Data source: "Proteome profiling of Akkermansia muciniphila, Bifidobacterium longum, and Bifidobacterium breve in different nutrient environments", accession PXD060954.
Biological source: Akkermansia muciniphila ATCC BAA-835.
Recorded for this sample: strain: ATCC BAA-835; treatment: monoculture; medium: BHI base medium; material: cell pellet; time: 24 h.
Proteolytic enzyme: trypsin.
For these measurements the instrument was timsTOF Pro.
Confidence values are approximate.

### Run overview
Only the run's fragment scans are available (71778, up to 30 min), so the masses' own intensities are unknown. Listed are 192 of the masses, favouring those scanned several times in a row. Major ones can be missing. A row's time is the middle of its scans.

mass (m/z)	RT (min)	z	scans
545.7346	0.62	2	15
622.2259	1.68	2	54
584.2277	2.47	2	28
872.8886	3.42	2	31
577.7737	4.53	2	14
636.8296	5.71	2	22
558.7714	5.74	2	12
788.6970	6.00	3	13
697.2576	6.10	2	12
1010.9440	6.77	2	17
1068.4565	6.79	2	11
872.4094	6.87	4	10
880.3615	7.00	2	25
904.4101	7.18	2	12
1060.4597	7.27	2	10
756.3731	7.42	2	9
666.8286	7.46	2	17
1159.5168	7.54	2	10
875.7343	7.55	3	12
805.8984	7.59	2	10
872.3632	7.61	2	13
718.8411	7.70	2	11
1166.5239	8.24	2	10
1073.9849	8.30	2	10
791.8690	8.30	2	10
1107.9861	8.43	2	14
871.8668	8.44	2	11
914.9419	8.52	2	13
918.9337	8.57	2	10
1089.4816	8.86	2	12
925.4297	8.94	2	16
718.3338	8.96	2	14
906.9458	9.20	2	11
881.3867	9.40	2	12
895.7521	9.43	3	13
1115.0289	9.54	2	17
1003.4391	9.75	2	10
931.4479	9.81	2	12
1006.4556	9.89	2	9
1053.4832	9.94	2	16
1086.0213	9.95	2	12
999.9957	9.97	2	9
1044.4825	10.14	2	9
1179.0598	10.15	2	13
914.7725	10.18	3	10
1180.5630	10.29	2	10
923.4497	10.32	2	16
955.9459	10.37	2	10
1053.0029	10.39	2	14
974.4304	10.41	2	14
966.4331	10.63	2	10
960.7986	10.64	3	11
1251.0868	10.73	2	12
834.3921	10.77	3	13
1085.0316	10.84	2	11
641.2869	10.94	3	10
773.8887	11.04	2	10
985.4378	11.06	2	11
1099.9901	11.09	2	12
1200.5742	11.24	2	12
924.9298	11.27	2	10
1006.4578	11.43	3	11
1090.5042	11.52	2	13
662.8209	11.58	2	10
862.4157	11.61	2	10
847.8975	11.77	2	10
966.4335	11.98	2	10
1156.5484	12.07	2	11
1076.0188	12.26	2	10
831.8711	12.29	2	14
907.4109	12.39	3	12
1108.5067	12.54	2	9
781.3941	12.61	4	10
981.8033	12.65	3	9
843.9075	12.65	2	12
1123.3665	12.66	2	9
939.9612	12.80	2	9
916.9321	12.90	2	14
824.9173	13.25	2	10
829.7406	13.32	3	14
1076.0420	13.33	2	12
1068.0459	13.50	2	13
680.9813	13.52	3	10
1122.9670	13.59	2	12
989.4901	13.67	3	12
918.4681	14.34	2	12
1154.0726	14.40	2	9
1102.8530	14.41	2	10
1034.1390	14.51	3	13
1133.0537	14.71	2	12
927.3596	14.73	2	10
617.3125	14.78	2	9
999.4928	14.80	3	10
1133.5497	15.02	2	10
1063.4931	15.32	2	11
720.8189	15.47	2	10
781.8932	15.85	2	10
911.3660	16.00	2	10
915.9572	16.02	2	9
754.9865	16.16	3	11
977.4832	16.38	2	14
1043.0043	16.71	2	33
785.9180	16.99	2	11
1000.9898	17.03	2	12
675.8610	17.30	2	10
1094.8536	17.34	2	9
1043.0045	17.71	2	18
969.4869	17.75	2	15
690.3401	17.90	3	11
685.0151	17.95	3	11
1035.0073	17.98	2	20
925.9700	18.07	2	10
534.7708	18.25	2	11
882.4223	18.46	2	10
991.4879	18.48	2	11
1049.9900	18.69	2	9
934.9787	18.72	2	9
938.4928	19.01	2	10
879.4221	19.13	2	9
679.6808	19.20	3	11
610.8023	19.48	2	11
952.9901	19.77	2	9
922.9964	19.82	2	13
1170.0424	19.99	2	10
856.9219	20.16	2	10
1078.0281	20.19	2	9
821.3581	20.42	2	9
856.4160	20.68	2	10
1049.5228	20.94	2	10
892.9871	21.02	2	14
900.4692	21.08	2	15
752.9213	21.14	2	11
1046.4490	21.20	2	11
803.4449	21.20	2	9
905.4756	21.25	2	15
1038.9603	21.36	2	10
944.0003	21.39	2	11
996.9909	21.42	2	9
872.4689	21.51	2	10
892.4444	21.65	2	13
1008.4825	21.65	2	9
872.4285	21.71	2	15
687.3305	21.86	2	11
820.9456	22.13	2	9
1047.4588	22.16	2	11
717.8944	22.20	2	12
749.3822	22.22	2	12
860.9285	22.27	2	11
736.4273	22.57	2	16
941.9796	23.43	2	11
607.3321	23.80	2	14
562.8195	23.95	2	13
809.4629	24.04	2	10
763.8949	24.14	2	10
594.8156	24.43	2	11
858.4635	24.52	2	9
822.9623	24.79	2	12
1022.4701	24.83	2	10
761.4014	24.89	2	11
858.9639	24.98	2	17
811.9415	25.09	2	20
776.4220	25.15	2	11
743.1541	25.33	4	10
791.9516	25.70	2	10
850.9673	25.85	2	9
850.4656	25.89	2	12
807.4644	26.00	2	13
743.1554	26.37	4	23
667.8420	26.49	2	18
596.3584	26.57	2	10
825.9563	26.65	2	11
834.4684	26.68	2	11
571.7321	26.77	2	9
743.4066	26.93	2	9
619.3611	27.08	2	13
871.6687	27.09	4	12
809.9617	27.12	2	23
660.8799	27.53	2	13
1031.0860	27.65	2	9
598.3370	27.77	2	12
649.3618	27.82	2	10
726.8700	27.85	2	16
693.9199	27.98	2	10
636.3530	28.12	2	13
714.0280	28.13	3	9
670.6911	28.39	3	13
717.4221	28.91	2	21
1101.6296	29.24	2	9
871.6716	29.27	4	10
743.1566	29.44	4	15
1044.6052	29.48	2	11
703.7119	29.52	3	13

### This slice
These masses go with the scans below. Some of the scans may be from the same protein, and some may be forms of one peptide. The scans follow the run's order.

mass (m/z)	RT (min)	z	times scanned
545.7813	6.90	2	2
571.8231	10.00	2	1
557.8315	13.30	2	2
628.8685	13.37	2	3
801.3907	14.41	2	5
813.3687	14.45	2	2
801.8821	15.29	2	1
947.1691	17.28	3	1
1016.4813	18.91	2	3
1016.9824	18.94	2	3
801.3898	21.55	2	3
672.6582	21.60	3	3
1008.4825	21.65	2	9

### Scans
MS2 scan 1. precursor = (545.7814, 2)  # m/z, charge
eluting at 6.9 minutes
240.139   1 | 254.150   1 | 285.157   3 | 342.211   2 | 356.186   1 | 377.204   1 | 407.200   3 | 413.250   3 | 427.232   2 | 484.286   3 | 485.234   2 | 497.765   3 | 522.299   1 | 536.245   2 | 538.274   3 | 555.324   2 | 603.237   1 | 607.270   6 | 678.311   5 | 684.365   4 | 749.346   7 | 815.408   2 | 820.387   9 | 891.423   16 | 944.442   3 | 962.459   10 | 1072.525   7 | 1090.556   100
Fragment annotation:
b3-NH3: 254.150
internal AAAA: 285.157
b4: 342.211
y3: 407.200
b5: 413.250
b6: 484.286
y4: 536.245
b7: 555.324
y5: 607.270
y6: 678.311
b8: 684.365
y7: 749.346
b9: 815.408
y8: 820.387
y9: 891.423
b10: 944.442
y10: 962.459
prec: 1090.556
Putative peptide: KAAAAAAEMEK (0.99)
Source protein: Molecular chaperone DnaK (CXT95_01490, A0AAX0WNB7)

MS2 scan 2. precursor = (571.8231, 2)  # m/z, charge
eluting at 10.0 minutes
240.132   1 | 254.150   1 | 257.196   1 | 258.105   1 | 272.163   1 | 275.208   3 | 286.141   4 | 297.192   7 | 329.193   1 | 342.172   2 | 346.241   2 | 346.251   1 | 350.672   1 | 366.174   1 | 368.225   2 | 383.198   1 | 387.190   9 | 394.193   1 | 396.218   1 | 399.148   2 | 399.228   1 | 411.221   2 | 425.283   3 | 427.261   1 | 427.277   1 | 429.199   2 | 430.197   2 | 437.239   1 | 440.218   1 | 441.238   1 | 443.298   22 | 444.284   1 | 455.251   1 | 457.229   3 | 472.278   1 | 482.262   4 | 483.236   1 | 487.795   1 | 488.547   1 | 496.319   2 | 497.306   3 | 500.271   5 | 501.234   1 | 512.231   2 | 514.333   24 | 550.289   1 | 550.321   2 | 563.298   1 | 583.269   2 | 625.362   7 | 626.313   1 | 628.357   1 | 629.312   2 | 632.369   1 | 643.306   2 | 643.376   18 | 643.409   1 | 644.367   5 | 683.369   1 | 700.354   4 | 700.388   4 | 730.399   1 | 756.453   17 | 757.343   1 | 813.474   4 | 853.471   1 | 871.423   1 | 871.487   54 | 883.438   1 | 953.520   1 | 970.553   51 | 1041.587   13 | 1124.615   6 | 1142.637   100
Fragment annotation:
internal APA: 240.132
b3-H2O: 254.150
y2-H2O: 257.196
b3: 272.163
y2: 275.208
internal AVD: 286.141
internal PAK: 297.192
y3: 346.241
b4: 387.190
internal LEAP: 411.221
y4-H2O: 425.283
internal DLEA: 429.199
y4: 443.298
internal VDLE: 457.229
a5: 472.278
b5-H2O: 482.262
y5-NH3: 497.306
b5: 500.271
y5: 514.333
y6-H2O: 625.362
b6: 629.312
y6: 643.376
b7: 700.354
y7: 756.453
y8-H2O: 853.471
y8: 871.487
y9-NH3: 953.520
y9: 970.553
y10: 1041.587
prec: 1142.637
Putative peptide: TAVDLEAPAKK (0.99)
Source protein: Molecular chaperone DnaK (CXT95_01490, A0AAX0WNB7)

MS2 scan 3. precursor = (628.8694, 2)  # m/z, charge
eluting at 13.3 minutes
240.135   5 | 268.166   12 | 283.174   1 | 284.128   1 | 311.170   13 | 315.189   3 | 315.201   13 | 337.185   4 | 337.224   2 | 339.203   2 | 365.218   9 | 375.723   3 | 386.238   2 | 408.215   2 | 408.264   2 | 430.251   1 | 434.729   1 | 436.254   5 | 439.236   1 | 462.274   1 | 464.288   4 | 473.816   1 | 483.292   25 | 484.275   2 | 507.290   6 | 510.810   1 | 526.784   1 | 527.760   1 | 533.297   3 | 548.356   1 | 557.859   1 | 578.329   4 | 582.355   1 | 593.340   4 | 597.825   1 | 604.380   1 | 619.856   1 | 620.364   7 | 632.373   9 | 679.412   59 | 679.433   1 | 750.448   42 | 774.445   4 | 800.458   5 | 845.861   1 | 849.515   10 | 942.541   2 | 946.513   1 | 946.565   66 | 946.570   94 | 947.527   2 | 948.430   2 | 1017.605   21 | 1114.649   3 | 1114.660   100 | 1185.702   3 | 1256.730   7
Fragment annotation:
b3: 240.135
internal APV: 268.166
a4: 283.174
b4: 311.170
y3: 315.201
internal APAP: 337.185
internal APVA: 339.203
internal PAPV: 365.218
y8^2: 375.723
y4: 386.238
internal PAPVA: 436.254
internal PVAPV: 464.288
y5: 483.292
b6: 507.290
b7: 578.329
y6: 582.355
prec-H2O^2: 619.856
prec-NH3^2: 620.364
y7: 679.412
y8: 750.448
b9: 774.445
y9: 849.515
b11: 942.541
y10: 946.570
y11: 1017.605
y12: 1114.660
y13: 1185.702
prec: 1256.730
Putative peptide: AAPAPVAPVPAPAK (0.99)
Source protein: Molecular chaperone DnaK (CXT95_01490, A0AAX0WNB7)

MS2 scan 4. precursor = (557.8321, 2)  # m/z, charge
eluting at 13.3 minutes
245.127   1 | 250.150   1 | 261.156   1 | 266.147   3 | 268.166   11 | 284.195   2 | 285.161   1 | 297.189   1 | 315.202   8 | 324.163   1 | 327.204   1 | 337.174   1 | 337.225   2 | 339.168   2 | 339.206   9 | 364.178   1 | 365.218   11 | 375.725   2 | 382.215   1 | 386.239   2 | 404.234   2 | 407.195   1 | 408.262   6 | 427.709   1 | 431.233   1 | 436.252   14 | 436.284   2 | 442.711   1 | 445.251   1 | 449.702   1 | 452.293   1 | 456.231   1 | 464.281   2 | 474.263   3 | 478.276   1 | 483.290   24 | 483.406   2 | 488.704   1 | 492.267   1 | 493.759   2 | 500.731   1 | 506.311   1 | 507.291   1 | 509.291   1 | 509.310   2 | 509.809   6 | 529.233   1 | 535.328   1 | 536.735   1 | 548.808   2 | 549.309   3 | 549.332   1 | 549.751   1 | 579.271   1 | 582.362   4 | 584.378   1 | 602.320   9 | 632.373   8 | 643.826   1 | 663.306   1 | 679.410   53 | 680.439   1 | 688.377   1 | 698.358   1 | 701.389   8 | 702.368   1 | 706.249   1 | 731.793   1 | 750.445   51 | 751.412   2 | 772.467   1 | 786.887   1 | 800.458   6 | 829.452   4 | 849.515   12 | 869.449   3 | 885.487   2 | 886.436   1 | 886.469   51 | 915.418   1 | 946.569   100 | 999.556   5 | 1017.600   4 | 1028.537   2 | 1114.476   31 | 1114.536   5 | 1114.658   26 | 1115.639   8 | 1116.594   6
Against scan 3, the neutral mass is about 142.07 Da lighter. Recurring here: that scan's y5, y6, y7, y8, y8^2, y9, y10 and y11. Shifted by that mass: that scan's b6 to 365.218 (b4 here), b7 to 436.252 (b5 here), b9 to 632.373 (b7 here), b11 to 800.458 (b9 here).
Fragment annotation:
b3: 266.147
internal APV: 268.166
y3-H2O: 297.189
y3: 315.202
a4: 337.225
b4: 365.218
y8^2: 375.725
y4: 386.239
b5: 436.252
internal PVAPV: 464.281
y5: 483.290
y11^2: 509.310
prec-NH3^2: 549.309
y6: 582.362
b7: 632.373
y7: 679.410
y8: 750.445
a9: 772.467
b9: 800.458
y9: 849.515
y10: 946.569
y11: 1017.600
prec: 1114.658
Putative peptide: PAPVAPVPAPAK (0.99)
Source protein: Molecular chaperone DnaK (CXT95_01490, A0AAX0WNB7)

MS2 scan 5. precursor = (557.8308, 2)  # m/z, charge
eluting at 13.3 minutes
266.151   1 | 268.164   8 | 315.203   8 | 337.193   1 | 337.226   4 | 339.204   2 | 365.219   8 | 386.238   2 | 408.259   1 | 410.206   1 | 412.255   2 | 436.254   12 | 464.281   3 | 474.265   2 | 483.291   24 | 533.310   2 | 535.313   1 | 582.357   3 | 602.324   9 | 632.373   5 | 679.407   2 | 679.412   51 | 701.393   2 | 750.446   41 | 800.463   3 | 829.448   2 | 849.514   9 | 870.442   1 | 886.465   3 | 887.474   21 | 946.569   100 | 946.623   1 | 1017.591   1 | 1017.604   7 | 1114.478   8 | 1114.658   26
Same precursor as scan 4 and at about the same time. The peaks in common include scan 4's y4, y5, y6, y7, y8, y9, y10 and y11.
Fragment annotation:
b3: 266.151
internal APV: 268.164
y3: 315.203
internal APVA: 339.204
b4: 365.219
y4: 386.238
a5: 408.259
b5: 436.254
y5: 483.291
b6: 533.310
y6: 582.357
b7: 632.373
y7: 679.412
y8: 750.446
b9: 800.463
y9: 849.514
y10: 946.569
y11: 1017.604
prec: 1114.658
Putative peptide: PAPVAPVPAPAK (0.99)
Source protein: Molecular chaperone DnaK (CXT95_01490, A0AAX0WNB7)

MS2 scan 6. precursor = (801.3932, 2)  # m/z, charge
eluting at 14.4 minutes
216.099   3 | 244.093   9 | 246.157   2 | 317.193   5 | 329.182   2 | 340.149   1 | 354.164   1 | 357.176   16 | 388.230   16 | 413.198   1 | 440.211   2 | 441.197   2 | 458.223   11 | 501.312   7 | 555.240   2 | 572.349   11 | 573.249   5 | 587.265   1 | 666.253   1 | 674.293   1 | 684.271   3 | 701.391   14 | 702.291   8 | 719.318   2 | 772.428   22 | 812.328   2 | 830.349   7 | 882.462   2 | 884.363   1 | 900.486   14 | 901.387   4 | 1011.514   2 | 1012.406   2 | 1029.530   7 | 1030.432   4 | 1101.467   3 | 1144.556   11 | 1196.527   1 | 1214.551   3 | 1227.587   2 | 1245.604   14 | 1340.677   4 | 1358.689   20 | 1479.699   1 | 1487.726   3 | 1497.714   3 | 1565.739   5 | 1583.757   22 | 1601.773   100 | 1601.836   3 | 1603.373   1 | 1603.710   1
Fragment annotation:
a2: 216.099
b2: 244.093
y2: 246.157
y3: 317.193
a3: 329.182
b3-NH3: 340.149
b3: 357.176
y4: 388.230
b4-H2O: 440.211
b4-NH3: 441.197
b4: 458.223
y5: 501.312
b5-H2O: 555.240
y6: 572.349
b5: 573.249
a6: 674.293
y7: 701.391
b6: 702.291
y8: 772.428
b7: 830.349
b8-NH3: 884.363
y9: 900.486
b8: 901.387
y10-H2O: 1011.514
y10: 1029.530
b9: 1030.432
b10: 1101.467
y11: 1144.556
b11: 1214.551
y12-H2O: 1227.587
y12: 1245.604
y13-H2O: 1340.677
y13: 1358.689
y14: 1487.726
prec: 1601.773
Putative peptide: NELTDEQAEAIAAAR (0.99)
Source protein: Molecular chaperone DnaK (CXT95_01490, A0AAX0WNB7)

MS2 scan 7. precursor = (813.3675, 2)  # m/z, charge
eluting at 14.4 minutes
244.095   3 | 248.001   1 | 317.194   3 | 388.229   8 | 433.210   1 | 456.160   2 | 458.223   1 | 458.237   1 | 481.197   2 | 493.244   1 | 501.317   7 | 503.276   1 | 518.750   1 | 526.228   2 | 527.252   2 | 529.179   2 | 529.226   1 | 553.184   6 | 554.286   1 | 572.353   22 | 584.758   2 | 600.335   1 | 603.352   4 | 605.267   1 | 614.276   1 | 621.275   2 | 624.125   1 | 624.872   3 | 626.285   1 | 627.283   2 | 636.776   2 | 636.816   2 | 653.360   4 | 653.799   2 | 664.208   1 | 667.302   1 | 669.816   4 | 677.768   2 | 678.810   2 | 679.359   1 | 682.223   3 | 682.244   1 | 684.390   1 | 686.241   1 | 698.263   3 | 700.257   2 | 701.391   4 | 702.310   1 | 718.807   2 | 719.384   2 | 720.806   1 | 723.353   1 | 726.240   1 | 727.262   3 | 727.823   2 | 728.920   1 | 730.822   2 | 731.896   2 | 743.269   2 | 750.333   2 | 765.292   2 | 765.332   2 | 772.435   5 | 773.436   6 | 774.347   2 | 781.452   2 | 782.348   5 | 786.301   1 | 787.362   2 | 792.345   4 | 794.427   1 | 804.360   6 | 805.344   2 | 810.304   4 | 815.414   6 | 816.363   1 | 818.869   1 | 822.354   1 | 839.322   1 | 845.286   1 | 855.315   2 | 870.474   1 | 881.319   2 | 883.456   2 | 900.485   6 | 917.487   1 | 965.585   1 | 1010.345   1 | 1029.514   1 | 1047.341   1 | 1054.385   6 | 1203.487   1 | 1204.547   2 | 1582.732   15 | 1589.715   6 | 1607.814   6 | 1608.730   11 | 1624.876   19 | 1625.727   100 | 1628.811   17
Against scan 6, this peptide measures about 23.95 Da heavier. The peaks in common include scan 6's y3, y4, y5, y6, y7, y8, y9 and y10. Shifted by that mass: that scan's b6 to 726.240, b9 to 1054.385.
Fragment annotation:
b2: 244.095
y3: 317.194
y4: 388.229
b4: 458.223
y5: 501.317
y6: 572.353
y11^2: 584.758
y12-H2O^2: 626.285
y7: 701.391
b6: 726.240
y8: 772.435
prec-H2O^2: 804.360
y9-NH3: 883.456
y9: 900.485
y10: 1029.514
b9: 1054.385
prec: 1625.727
Putative peptide: NELTDEQAEAIAAAR with an aluminium ion in place of three protons (+23.958 Da) (unlocalised) (0.90)
Source protein: Molecular chaperone DnaK (CXT95_01490, A0AAX0WNB7)

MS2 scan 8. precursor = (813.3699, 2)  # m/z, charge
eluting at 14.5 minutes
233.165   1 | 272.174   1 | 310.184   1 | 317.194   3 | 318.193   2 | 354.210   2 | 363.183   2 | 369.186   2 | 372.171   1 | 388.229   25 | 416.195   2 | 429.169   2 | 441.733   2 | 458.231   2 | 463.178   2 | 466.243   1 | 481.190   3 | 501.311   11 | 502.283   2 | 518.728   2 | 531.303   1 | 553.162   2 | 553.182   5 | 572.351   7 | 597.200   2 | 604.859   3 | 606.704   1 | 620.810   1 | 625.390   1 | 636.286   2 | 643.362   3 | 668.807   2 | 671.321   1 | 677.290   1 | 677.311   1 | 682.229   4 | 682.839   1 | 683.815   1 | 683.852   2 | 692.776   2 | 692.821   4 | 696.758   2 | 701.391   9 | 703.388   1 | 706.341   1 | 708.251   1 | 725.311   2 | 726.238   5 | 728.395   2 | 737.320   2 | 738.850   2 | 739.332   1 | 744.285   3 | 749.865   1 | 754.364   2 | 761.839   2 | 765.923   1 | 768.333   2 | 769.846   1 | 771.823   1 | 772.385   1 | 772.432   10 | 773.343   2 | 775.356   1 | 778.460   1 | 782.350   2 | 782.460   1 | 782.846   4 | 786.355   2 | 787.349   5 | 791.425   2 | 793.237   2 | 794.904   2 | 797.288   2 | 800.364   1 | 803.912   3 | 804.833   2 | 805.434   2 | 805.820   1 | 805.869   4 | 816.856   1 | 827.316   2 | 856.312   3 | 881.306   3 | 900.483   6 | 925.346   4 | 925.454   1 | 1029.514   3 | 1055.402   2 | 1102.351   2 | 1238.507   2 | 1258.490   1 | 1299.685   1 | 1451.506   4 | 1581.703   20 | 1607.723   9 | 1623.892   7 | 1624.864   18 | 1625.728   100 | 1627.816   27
The same precursor as scan 7 and at about the same time. Shared peaks include that scan's y3, y4, y5, y6, y7, y8, y9 and y10.
Fragment annotation:
y3: 317.194
y4: 388.229
b4: 458.231
y5: 501.311
y6: 572.351
b5: 597.200
y7: 701.391
b6-H2O: 708.251
b6: 726.238
y8: 772.432
y9: 900.483
b8: 925.346
y10: 1029.514
b11: 1238.507
prec: 1625.728
Putative peptide: NELTDEQAEAIAAAR plus an aluminium ion in place of three protons (+23.958 Da), site not determined (0.90)
Source protein: Molecular chaperone DnaK (CXT95_01490, A0AAX0WNB7)

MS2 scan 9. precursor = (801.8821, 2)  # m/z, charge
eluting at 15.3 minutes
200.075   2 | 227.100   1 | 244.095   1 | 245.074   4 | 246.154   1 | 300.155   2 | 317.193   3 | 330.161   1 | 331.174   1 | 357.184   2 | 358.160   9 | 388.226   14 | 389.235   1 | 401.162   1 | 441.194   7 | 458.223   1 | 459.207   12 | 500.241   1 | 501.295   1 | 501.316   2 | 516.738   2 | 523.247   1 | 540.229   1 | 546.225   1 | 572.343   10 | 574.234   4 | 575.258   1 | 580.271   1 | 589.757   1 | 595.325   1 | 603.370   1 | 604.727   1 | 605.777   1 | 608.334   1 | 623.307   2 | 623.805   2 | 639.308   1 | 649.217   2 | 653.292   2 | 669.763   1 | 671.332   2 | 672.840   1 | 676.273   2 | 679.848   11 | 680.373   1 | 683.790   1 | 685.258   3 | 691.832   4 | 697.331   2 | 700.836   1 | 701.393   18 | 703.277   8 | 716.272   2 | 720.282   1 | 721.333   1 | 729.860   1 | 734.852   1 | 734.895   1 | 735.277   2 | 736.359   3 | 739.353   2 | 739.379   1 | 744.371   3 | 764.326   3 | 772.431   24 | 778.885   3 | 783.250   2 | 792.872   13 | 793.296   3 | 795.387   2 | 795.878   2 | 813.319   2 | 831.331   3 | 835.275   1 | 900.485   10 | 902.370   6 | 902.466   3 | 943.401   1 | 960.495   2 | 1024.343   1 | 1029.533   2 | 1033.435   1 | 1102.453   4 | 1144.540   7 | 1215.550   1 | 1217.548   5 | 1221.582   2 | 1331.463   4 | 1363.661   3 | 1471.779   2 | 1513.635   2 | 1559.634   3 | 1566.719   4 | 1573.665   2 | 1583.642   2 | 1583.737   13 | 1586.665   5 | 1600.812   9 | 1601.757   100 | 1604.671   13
Relative to scan 6, this peptide measures about 0.98 Da heavier. The peaks in common include scan 6's y4, y5, y6, y7, y8, y9, y10 and y11. Moved by the same mass: scan 6's b2 to 245.074, b3 to 358.160, b4 to 459.207, b5 to 574.234, b6 to 703.277.
Fragment annotation:
b2: 245.074
y2: 246.154
y3: 317.193
a3: 330.161
b3: 358.160
y4: 388.226
b4-H2O: 441.194
b4: 459.207
y5: 501.316
y6: 572.343
b5: 574.234
y12^2: 623.307
y12^2+i: 623.805
y13-NH3^2: 671.332
y13^2: 679.848
b6-H2O: 685.258
y7: 701.393
b6: 703.277
y14^2: 744.371
y8: 772.431
prec-H2O^2: 792.872
b7-H2O: 813.319
b7: 831.331
y9: 900.485
b8: 902.370
y10: 1029.533
b10: 1102.453
y11: 1144.540
b11: 1215.550
Putative peptide: N[Deamidated]ELTDEQAEAIAAAR (0.99)
Source protein: Molecular chaperone DnaK (CXT95_01490, A0AAX0WNB7)

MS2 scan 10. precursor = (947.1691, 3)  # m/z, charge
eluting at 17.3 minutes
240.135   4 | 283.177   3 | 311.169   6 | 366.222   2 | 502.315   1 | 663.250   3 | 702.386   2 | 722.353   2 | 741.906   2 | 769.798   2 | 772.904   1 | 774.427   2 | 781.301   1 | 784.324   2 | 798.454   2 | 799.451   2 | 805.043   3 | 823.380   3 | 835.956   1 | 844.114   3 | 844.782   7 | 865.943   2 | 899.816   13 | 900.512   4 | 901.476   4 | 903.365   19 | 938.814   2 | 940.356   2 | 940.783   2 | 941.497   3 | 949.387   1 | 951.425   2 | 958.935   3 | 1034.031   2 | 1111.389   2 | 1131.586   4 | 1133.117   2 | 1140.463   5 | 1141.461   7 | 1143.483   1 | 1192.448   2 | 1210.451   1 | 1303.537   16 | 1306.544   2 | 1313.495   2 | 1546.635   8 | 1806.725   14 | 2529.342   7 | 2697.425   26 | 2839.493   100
Relative to scan 3, this peptide measures about 1582.76 Da heavier. Recurring here: scan 3's b3 and b4. Shifted by that mass: that scan's y10 to 2529.342 (y25 here), y12 to 2697.425 (y27 here).
Fragment annotation:
b3: 240.135
a4: 283.177
b4: 311.169
y27^3: 899.816
prec-NH3^3: 941.497
y22^2: 1131.586
y25: 2529.342
y27: 2697.425
prec: 2839.493
Putative peptide: AAPAPVAPVPAPAKNELTDEQAEAIAAAR (0.60)
Source protein: Molecular chaperone DnaK (CXT95_01490, A0AAX0WNB7), if the peptide is right

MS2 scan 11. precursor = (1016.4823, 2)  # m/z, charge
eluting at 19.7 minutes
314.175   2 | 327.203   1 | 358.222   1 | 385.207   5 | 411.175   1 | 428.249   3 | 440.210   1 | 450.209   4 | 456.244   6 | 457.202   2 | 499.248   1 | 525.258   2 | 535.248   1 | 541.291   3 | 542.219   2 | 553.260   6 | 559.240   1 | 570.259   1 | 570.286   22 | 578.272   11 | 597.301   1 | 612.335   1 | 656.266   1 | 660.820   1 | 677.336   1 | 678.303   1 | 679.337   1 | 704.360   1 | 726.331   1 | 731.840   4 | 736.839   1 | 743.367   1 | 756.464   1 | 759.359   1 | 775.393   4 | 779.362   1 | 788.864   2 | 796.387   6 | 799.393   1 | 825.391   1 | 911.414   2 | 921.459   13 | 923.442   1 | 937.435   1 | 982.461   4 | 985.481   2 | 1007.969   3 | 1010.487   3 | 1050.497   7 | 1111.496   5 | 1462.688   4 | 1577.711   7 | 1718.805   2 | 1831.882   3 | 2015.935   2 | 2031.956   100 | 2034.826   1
Fragment annotation:
b3: 314.175
b4: 385.207
a5: 428.249
y3: 450.209
b5: 456.244
b6-NH3: 553.260
b6: 570.286
y4: 578.272
y5: 677.336
y11^2: 731.840
b8-NH3: 779.362
y12^2: 788.864
b8: 796.387
y7: 921.459
b9: 982.461
prec-NH3^2: 1007.969
y8: 1050.497
b10: 1111.496
y11: 1462.688
y14: 1718.805
y15: 1831.882
prec: 2031.956
Putative peptide: AELAANPEWEPFVQM[Oxidation]QR (0.99)
Source protein: Molecular chaperone DnaK (CXT95_01490, A0AAX0WNB7)

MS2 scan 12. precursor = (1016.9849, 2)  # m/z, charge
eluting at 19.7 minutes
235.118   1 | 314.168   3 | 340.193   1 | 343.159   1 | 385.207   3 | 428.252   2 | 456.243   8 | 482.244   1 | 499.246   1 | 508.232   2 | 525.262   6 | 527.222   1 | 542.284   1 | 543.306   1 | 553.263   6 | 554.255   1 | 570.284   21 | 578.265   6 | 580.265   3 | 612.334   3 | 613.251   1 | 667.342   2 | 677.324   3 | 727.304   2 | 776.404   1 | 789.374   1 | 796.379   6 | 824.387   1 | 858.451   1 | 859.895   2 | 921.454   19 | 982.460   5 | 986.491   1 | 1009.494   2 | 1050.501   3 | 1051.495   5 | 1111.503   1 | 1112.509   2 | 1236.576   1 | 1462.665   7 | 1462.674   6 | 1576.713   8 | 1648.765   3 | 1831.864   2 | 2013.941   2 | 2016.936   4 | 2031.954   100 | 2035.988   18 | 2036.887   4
Fragment annotation:
b3: 314.168
b4: 385.207
b5: 456.243
internal NPEW: 527.222
b6-NH3: 553.263
b6: 570.284
y4: 578.265
b7: 667.342
y5: 677.324
b8: 796.379
y13^2: 824.387
y14^2: 859.895
y7: 921.454
b9: 982.460
y8: 1050.501
b10: 1111.503
b10+i: 1112.509
y9: 1236.576
y11: 1462.674
y12: 1576.713
y15: 1831.864
prec: 2031.954
Putative peptide: AELAANPEWEPFVQM[Oxidation]QR via the M+1 peak (0.99)
Source protein: Molecular chaperone DnaK (CXT95_01490, A0AAX0WNB7)

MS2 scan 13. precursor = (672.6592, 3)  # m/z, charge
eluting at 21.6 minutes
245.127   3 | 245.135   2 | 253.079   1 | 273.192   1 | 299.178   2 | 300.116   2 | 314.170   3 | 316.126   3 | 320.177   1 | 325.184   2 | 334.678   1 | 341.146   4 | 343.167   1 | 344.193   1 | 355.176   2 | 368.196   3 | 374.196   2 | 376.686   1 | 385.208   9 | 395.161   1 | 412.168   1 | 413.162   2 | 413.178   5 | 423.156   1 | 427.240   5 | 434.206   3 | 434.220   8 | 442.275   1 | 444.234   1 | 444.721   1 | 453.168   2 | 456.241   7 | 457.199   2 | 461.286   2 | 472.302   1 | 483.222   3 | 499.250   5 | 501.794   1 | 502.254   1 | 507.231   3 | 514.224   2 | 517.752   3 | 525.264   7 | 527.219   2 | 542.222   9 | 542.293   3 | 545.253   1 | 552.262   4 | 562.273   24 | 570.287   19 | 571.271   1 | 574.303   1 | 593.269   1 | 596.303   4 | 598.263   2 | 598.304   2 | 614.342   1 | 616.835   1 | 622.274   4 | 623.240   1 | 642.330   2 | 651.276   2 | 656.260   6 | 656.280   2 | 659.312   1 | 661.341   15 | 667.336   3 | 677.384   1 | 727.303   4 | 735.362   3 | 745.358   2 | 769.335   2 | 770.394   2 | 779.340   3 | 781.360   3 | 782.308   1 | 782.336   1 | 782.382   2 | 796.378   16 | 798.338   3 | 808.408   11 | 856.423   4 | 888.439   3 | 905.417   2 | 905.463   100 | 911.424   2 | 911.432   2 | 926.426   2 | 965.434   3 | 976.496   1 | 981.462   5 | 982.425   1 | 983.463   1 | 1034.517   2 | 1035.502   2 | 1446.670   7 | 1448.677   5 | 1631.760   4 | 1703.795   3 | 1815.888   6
Relative to scan 11, the neutral mass is about 15.99 Da lighter. The peaks in common include scan 11's b3, b4, b5, b6 and b8. Moved by the same mass: that scan's y3 to 434.220, y4 to 562.273, y5 to 661.341, y7 to 905.463, y8 to 1034.517.
Fragment annotation:
internal PF: 245.127
b3: 314.170
internal EW: 316.126
internal NPE: 341.146
internal PFV: 344.193
b4: 385.208
internal PEW: 413.178
y3: 434.220
y7-NH3^2: 444.721
b5: 456.241
y8^2: 517.752
internal NPEW: 527.219
internal PEWE: 542.222
a6: 542.293
y4-NH3: 545.253
y4: 562.273
b6: 570.287
y5: 661.341
b7: 667.336
b8: 796.378
y6: 808.408
y7-NH3: 888.439
y7: 905.463
b9-NH3: 965.434
y8: 1034.517
y11: 1446.670
y13: 1631.760
y15: 1815.888
Putative peptide: AELAANPEWEPFVQMQR (0.99)
Source protein: Molecular chaperone DnaK (CXT95_01490, A0AAX0WNB7)

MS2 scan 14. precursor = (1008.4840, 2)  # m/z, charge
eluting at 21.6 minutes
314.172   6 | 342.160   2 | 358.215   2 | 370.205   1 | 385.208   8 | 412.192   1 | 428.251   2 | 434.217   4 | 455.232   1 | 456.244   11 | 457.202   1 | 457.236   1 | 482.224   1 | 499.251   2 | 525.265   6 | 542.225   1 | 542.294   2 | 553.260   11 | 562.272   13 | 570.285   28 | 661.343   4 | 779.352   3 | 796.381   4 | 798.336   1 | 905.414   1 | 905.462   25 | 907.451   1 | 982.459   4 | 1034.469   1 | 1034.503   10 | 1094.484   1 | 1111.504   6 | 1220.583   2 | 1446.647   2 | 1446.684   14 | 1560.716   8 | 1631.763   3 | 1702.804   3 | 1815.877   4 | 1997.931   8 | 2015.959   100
Same neutral mass as scan 13, at another charge and at about the same time. The peaks in common include scan 13's y3, y4, y5, y7, y8, y11, y13 and y15.
Fragment annotation:
b3: 314.172
internal LAAN: 370.205
b4: 385.208
a5: 428.251
y3: 434.217
b5: 456.244
internal PEWE: 542.225
a6: 542.294
b6-NH3: 553.260
y4: 562.272
b6: 570.285
y5: 661.343
b8-NH3: 779.352
b8: 796.381
y7: 905.462
b9: 982.459
y8: 1034.503
b10-NH3: 1094.484
b10: 1111.504
y9: 1220.583
y11: 1446.684
y12: 1560.716
y13: 1631.763
y14: 1702.804
y15: 1815.877
prec: 2015.959
Putative peptide: AELAANPEWEPFVQMQR (0.99)
Source protein: Molecular chaperone DnaK (CXT95_01490, A0AAX0WNB7)

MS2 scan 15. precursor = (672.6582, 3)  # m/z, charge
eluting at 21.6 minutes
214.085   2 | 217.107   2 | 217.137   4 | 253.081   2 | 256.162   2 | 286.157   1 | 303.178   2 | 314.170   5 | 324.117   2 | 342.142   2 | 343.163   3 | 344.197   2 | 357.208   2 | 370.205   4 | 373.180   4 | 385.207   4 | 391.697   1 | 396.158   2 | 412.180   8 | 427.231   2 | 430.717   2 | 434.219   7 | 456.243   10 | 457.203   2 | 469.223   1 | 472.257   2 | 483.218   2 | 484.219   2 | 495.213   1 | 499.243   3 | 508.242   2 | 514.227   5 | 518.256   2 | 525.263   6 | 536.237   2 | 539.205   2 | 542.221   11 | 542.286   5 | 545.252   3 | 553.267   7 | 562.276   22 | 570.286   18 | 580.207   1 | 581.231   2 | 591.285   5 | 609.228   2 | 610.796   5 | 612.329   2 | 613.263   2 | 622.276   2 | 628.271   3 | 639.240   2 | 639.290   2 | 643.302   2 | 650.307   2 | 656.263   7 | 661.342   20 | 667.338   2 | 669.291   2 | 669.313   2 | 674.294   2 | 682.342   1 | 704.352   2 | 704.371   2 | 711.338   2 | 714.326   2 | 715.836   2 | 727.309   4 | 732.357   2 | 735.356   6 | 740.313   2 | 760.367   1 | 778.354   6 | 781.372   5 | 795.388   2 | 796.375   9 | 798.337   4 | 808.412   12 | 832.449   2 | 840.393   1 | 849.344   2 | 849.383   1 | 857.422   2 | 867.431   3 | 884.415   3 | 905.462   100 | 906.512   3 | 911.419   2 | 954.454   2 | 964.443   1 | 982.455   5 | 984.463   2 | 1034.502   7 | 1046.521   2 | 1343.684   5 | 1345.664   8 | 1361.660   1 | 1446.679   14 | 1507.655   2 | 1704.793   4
The same neutral mass as scan 14, at another charge and at about the same time. Recurring here: scan 14's b8, b9, y3, y4, y5, y7, y8 and y11.
Fragment annotation:
y2: 303.178
b3: 314.170
internal PFV: 344.197
internal LAAN: 370.205
b4: 385.207
internal ANPE: 412.180
y3: 434.219
b5: 456.243
internal PFVQ: 472.257
internal PEWE: 542.221
y4-NH3: 545.252
y4: 562.276
b6: 570.286
y9^2: 610.796
b7-NH3: 650.307
y5: 661.342
b7: 667.338
b8: 796.375
y6: 808.412
y7: 905.462
b9-H2O: 964.443
b9: 982.455
y8: 1034.502
y11: 1446.679
Putative peptide: AELAANPEWEPFVQMQR (0.99)
Source protein: Molecular chaperone DnaK (CXT95_01490, A0AAX0WNB7)

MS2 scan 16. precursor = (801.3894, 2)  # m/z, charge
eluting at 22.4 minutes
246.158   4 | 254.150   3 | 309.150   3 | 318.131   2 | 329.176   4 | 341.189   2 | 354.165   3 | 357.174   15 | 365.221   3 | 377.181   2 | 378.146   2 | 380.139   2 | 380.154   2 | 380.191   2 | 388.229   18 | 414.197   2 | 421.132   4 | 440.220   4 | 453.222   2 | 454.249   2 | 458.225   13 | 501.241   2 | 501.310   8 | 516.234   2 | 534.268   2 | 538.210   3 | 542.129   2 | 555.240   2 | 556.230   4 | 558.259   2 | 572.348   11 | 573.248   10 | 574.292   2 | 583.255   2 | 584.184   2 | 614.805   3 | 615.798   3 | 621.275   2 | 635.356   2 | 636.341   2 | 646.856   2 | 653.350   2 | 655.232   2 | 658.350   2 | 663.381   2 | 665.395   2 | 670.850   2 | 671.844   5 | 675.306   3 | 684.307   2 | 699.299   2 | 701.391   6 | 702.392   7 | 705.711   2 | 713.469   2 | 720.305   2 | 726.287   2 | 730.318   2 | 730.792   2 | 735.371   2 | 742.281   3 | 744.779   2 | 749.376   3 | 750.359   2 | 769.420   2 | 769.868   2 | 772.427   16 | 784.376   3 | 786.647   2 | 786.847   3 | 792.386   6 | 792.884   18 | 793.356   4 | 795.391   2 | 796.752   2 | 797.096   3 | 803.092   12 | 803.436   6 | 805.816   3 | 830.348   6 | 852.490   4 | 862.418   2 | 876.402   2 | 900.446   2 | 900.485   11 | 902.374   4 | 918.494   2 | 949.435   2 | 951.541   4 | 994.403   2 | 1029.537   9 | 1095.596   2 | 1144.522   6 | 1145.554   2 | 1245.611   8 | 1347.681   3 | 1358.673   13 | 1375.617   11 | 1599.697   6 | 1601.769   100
The same precursor as scan 6, but 8 min later. Shared peaks include that scan's y5, y6, y7, y8, y9, y10, y12 and y13.
Fragment annotation:
y2: 246.158
a3: 329.176
b3: 357.174
y4: 388.229
b4: 458.225
y5: 501.310
b5-H2O: 555.240
b5-NH3: 556.230
y6: 572.348
b5: 573.248
y13-H2O^2: 670.850
y7: 701.391
y14-H2O^2: 735.371
y8: 772.427
prec-H2O^2: 792.386
prec-NH3^2: 792.884
b7: 830.348
y9: 900.485
y10: 1029.537
y12: 1245.611
y13: 1358.673
prec: 1601.769
Putative peptide: NELTDEQAEAIAAAR (0.99)
Source protein: Molecular chaperone DnaK (CXT95_01490, A0AAX0WNB7)

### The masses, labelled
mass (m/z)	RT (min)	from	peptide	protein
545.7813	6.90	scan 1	KAAAAAAEMEK	Molecular chaperone DnaK (A0AAX0WNB7)
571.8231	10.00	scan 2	TAVDLEAPAKK	Molecular chaperone DnaK (A0AAX0WNB7)
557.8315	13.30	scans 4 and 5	PAPVAPVPAPAK	Molecular chaperone DnaK (A0AAX0WNB7)
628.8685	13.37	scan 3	AAPAPVAPVPAPAK	Molecular chaperone DnaK (A0AAX0WNB7)
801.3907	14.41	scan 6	NELTDEQAEAIAAAR	Molecular chaperone DnaK (A0AAX0WNB7)
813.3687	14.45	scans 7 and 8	NELTDEQAEAIAAAR with an aluminium ion in place of three protons (+23.958 Da); the site is not settled	Molecular chaperone DnaK (A0AAX0WNB7)
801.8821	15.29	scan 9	N[Deamidated]ELTDEQAEAIAAAR	Molecular chaperone DnaK (A0AAX0WNB7)
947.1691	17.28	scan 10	AAPAPVAPVPAPAKNELTDEQAEAIAAAR (uncertain)	Molecular chaperone DnaK (A0AAX0WNB7), if the peptide is right
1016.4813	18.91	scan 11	AELAANPEWEPFVQM[Oxidation]QR	Molecular chaperone DnaK (A0AAX0WNB7)
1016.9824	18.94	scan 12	AELAANPEWEPFVQM[Oxidation]QR via the M+1 peak	Molecular chaperone DnaK (A0AAX0WNB7)
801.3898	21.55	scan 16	NELTDEQAEAIAAAR	Molecular chaperone DnaK (A0AAX0WNB7)
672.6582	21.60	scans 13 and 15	AELAANPEWEPFVQMQR	Molecular chaperone DnaK (A0AAX0WNB7)
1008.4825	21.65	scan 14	AELAANPEWEPFVQMQR	Molecular chaperone DnaK (A0AAX0WNB7)

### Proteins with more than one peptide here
- Scans 1, 2, 3, 4, 5, 6, 7, 8, 9, 11, 12, 13, 14, 15 and 16: 6 peptides of Molecular chaperone DnaK (CXT95_01490, A0AAX0WNB7). These scans cover residues 31-41, 60-70 and 85-130 of its 274 residues. Scan 10 may belong here too.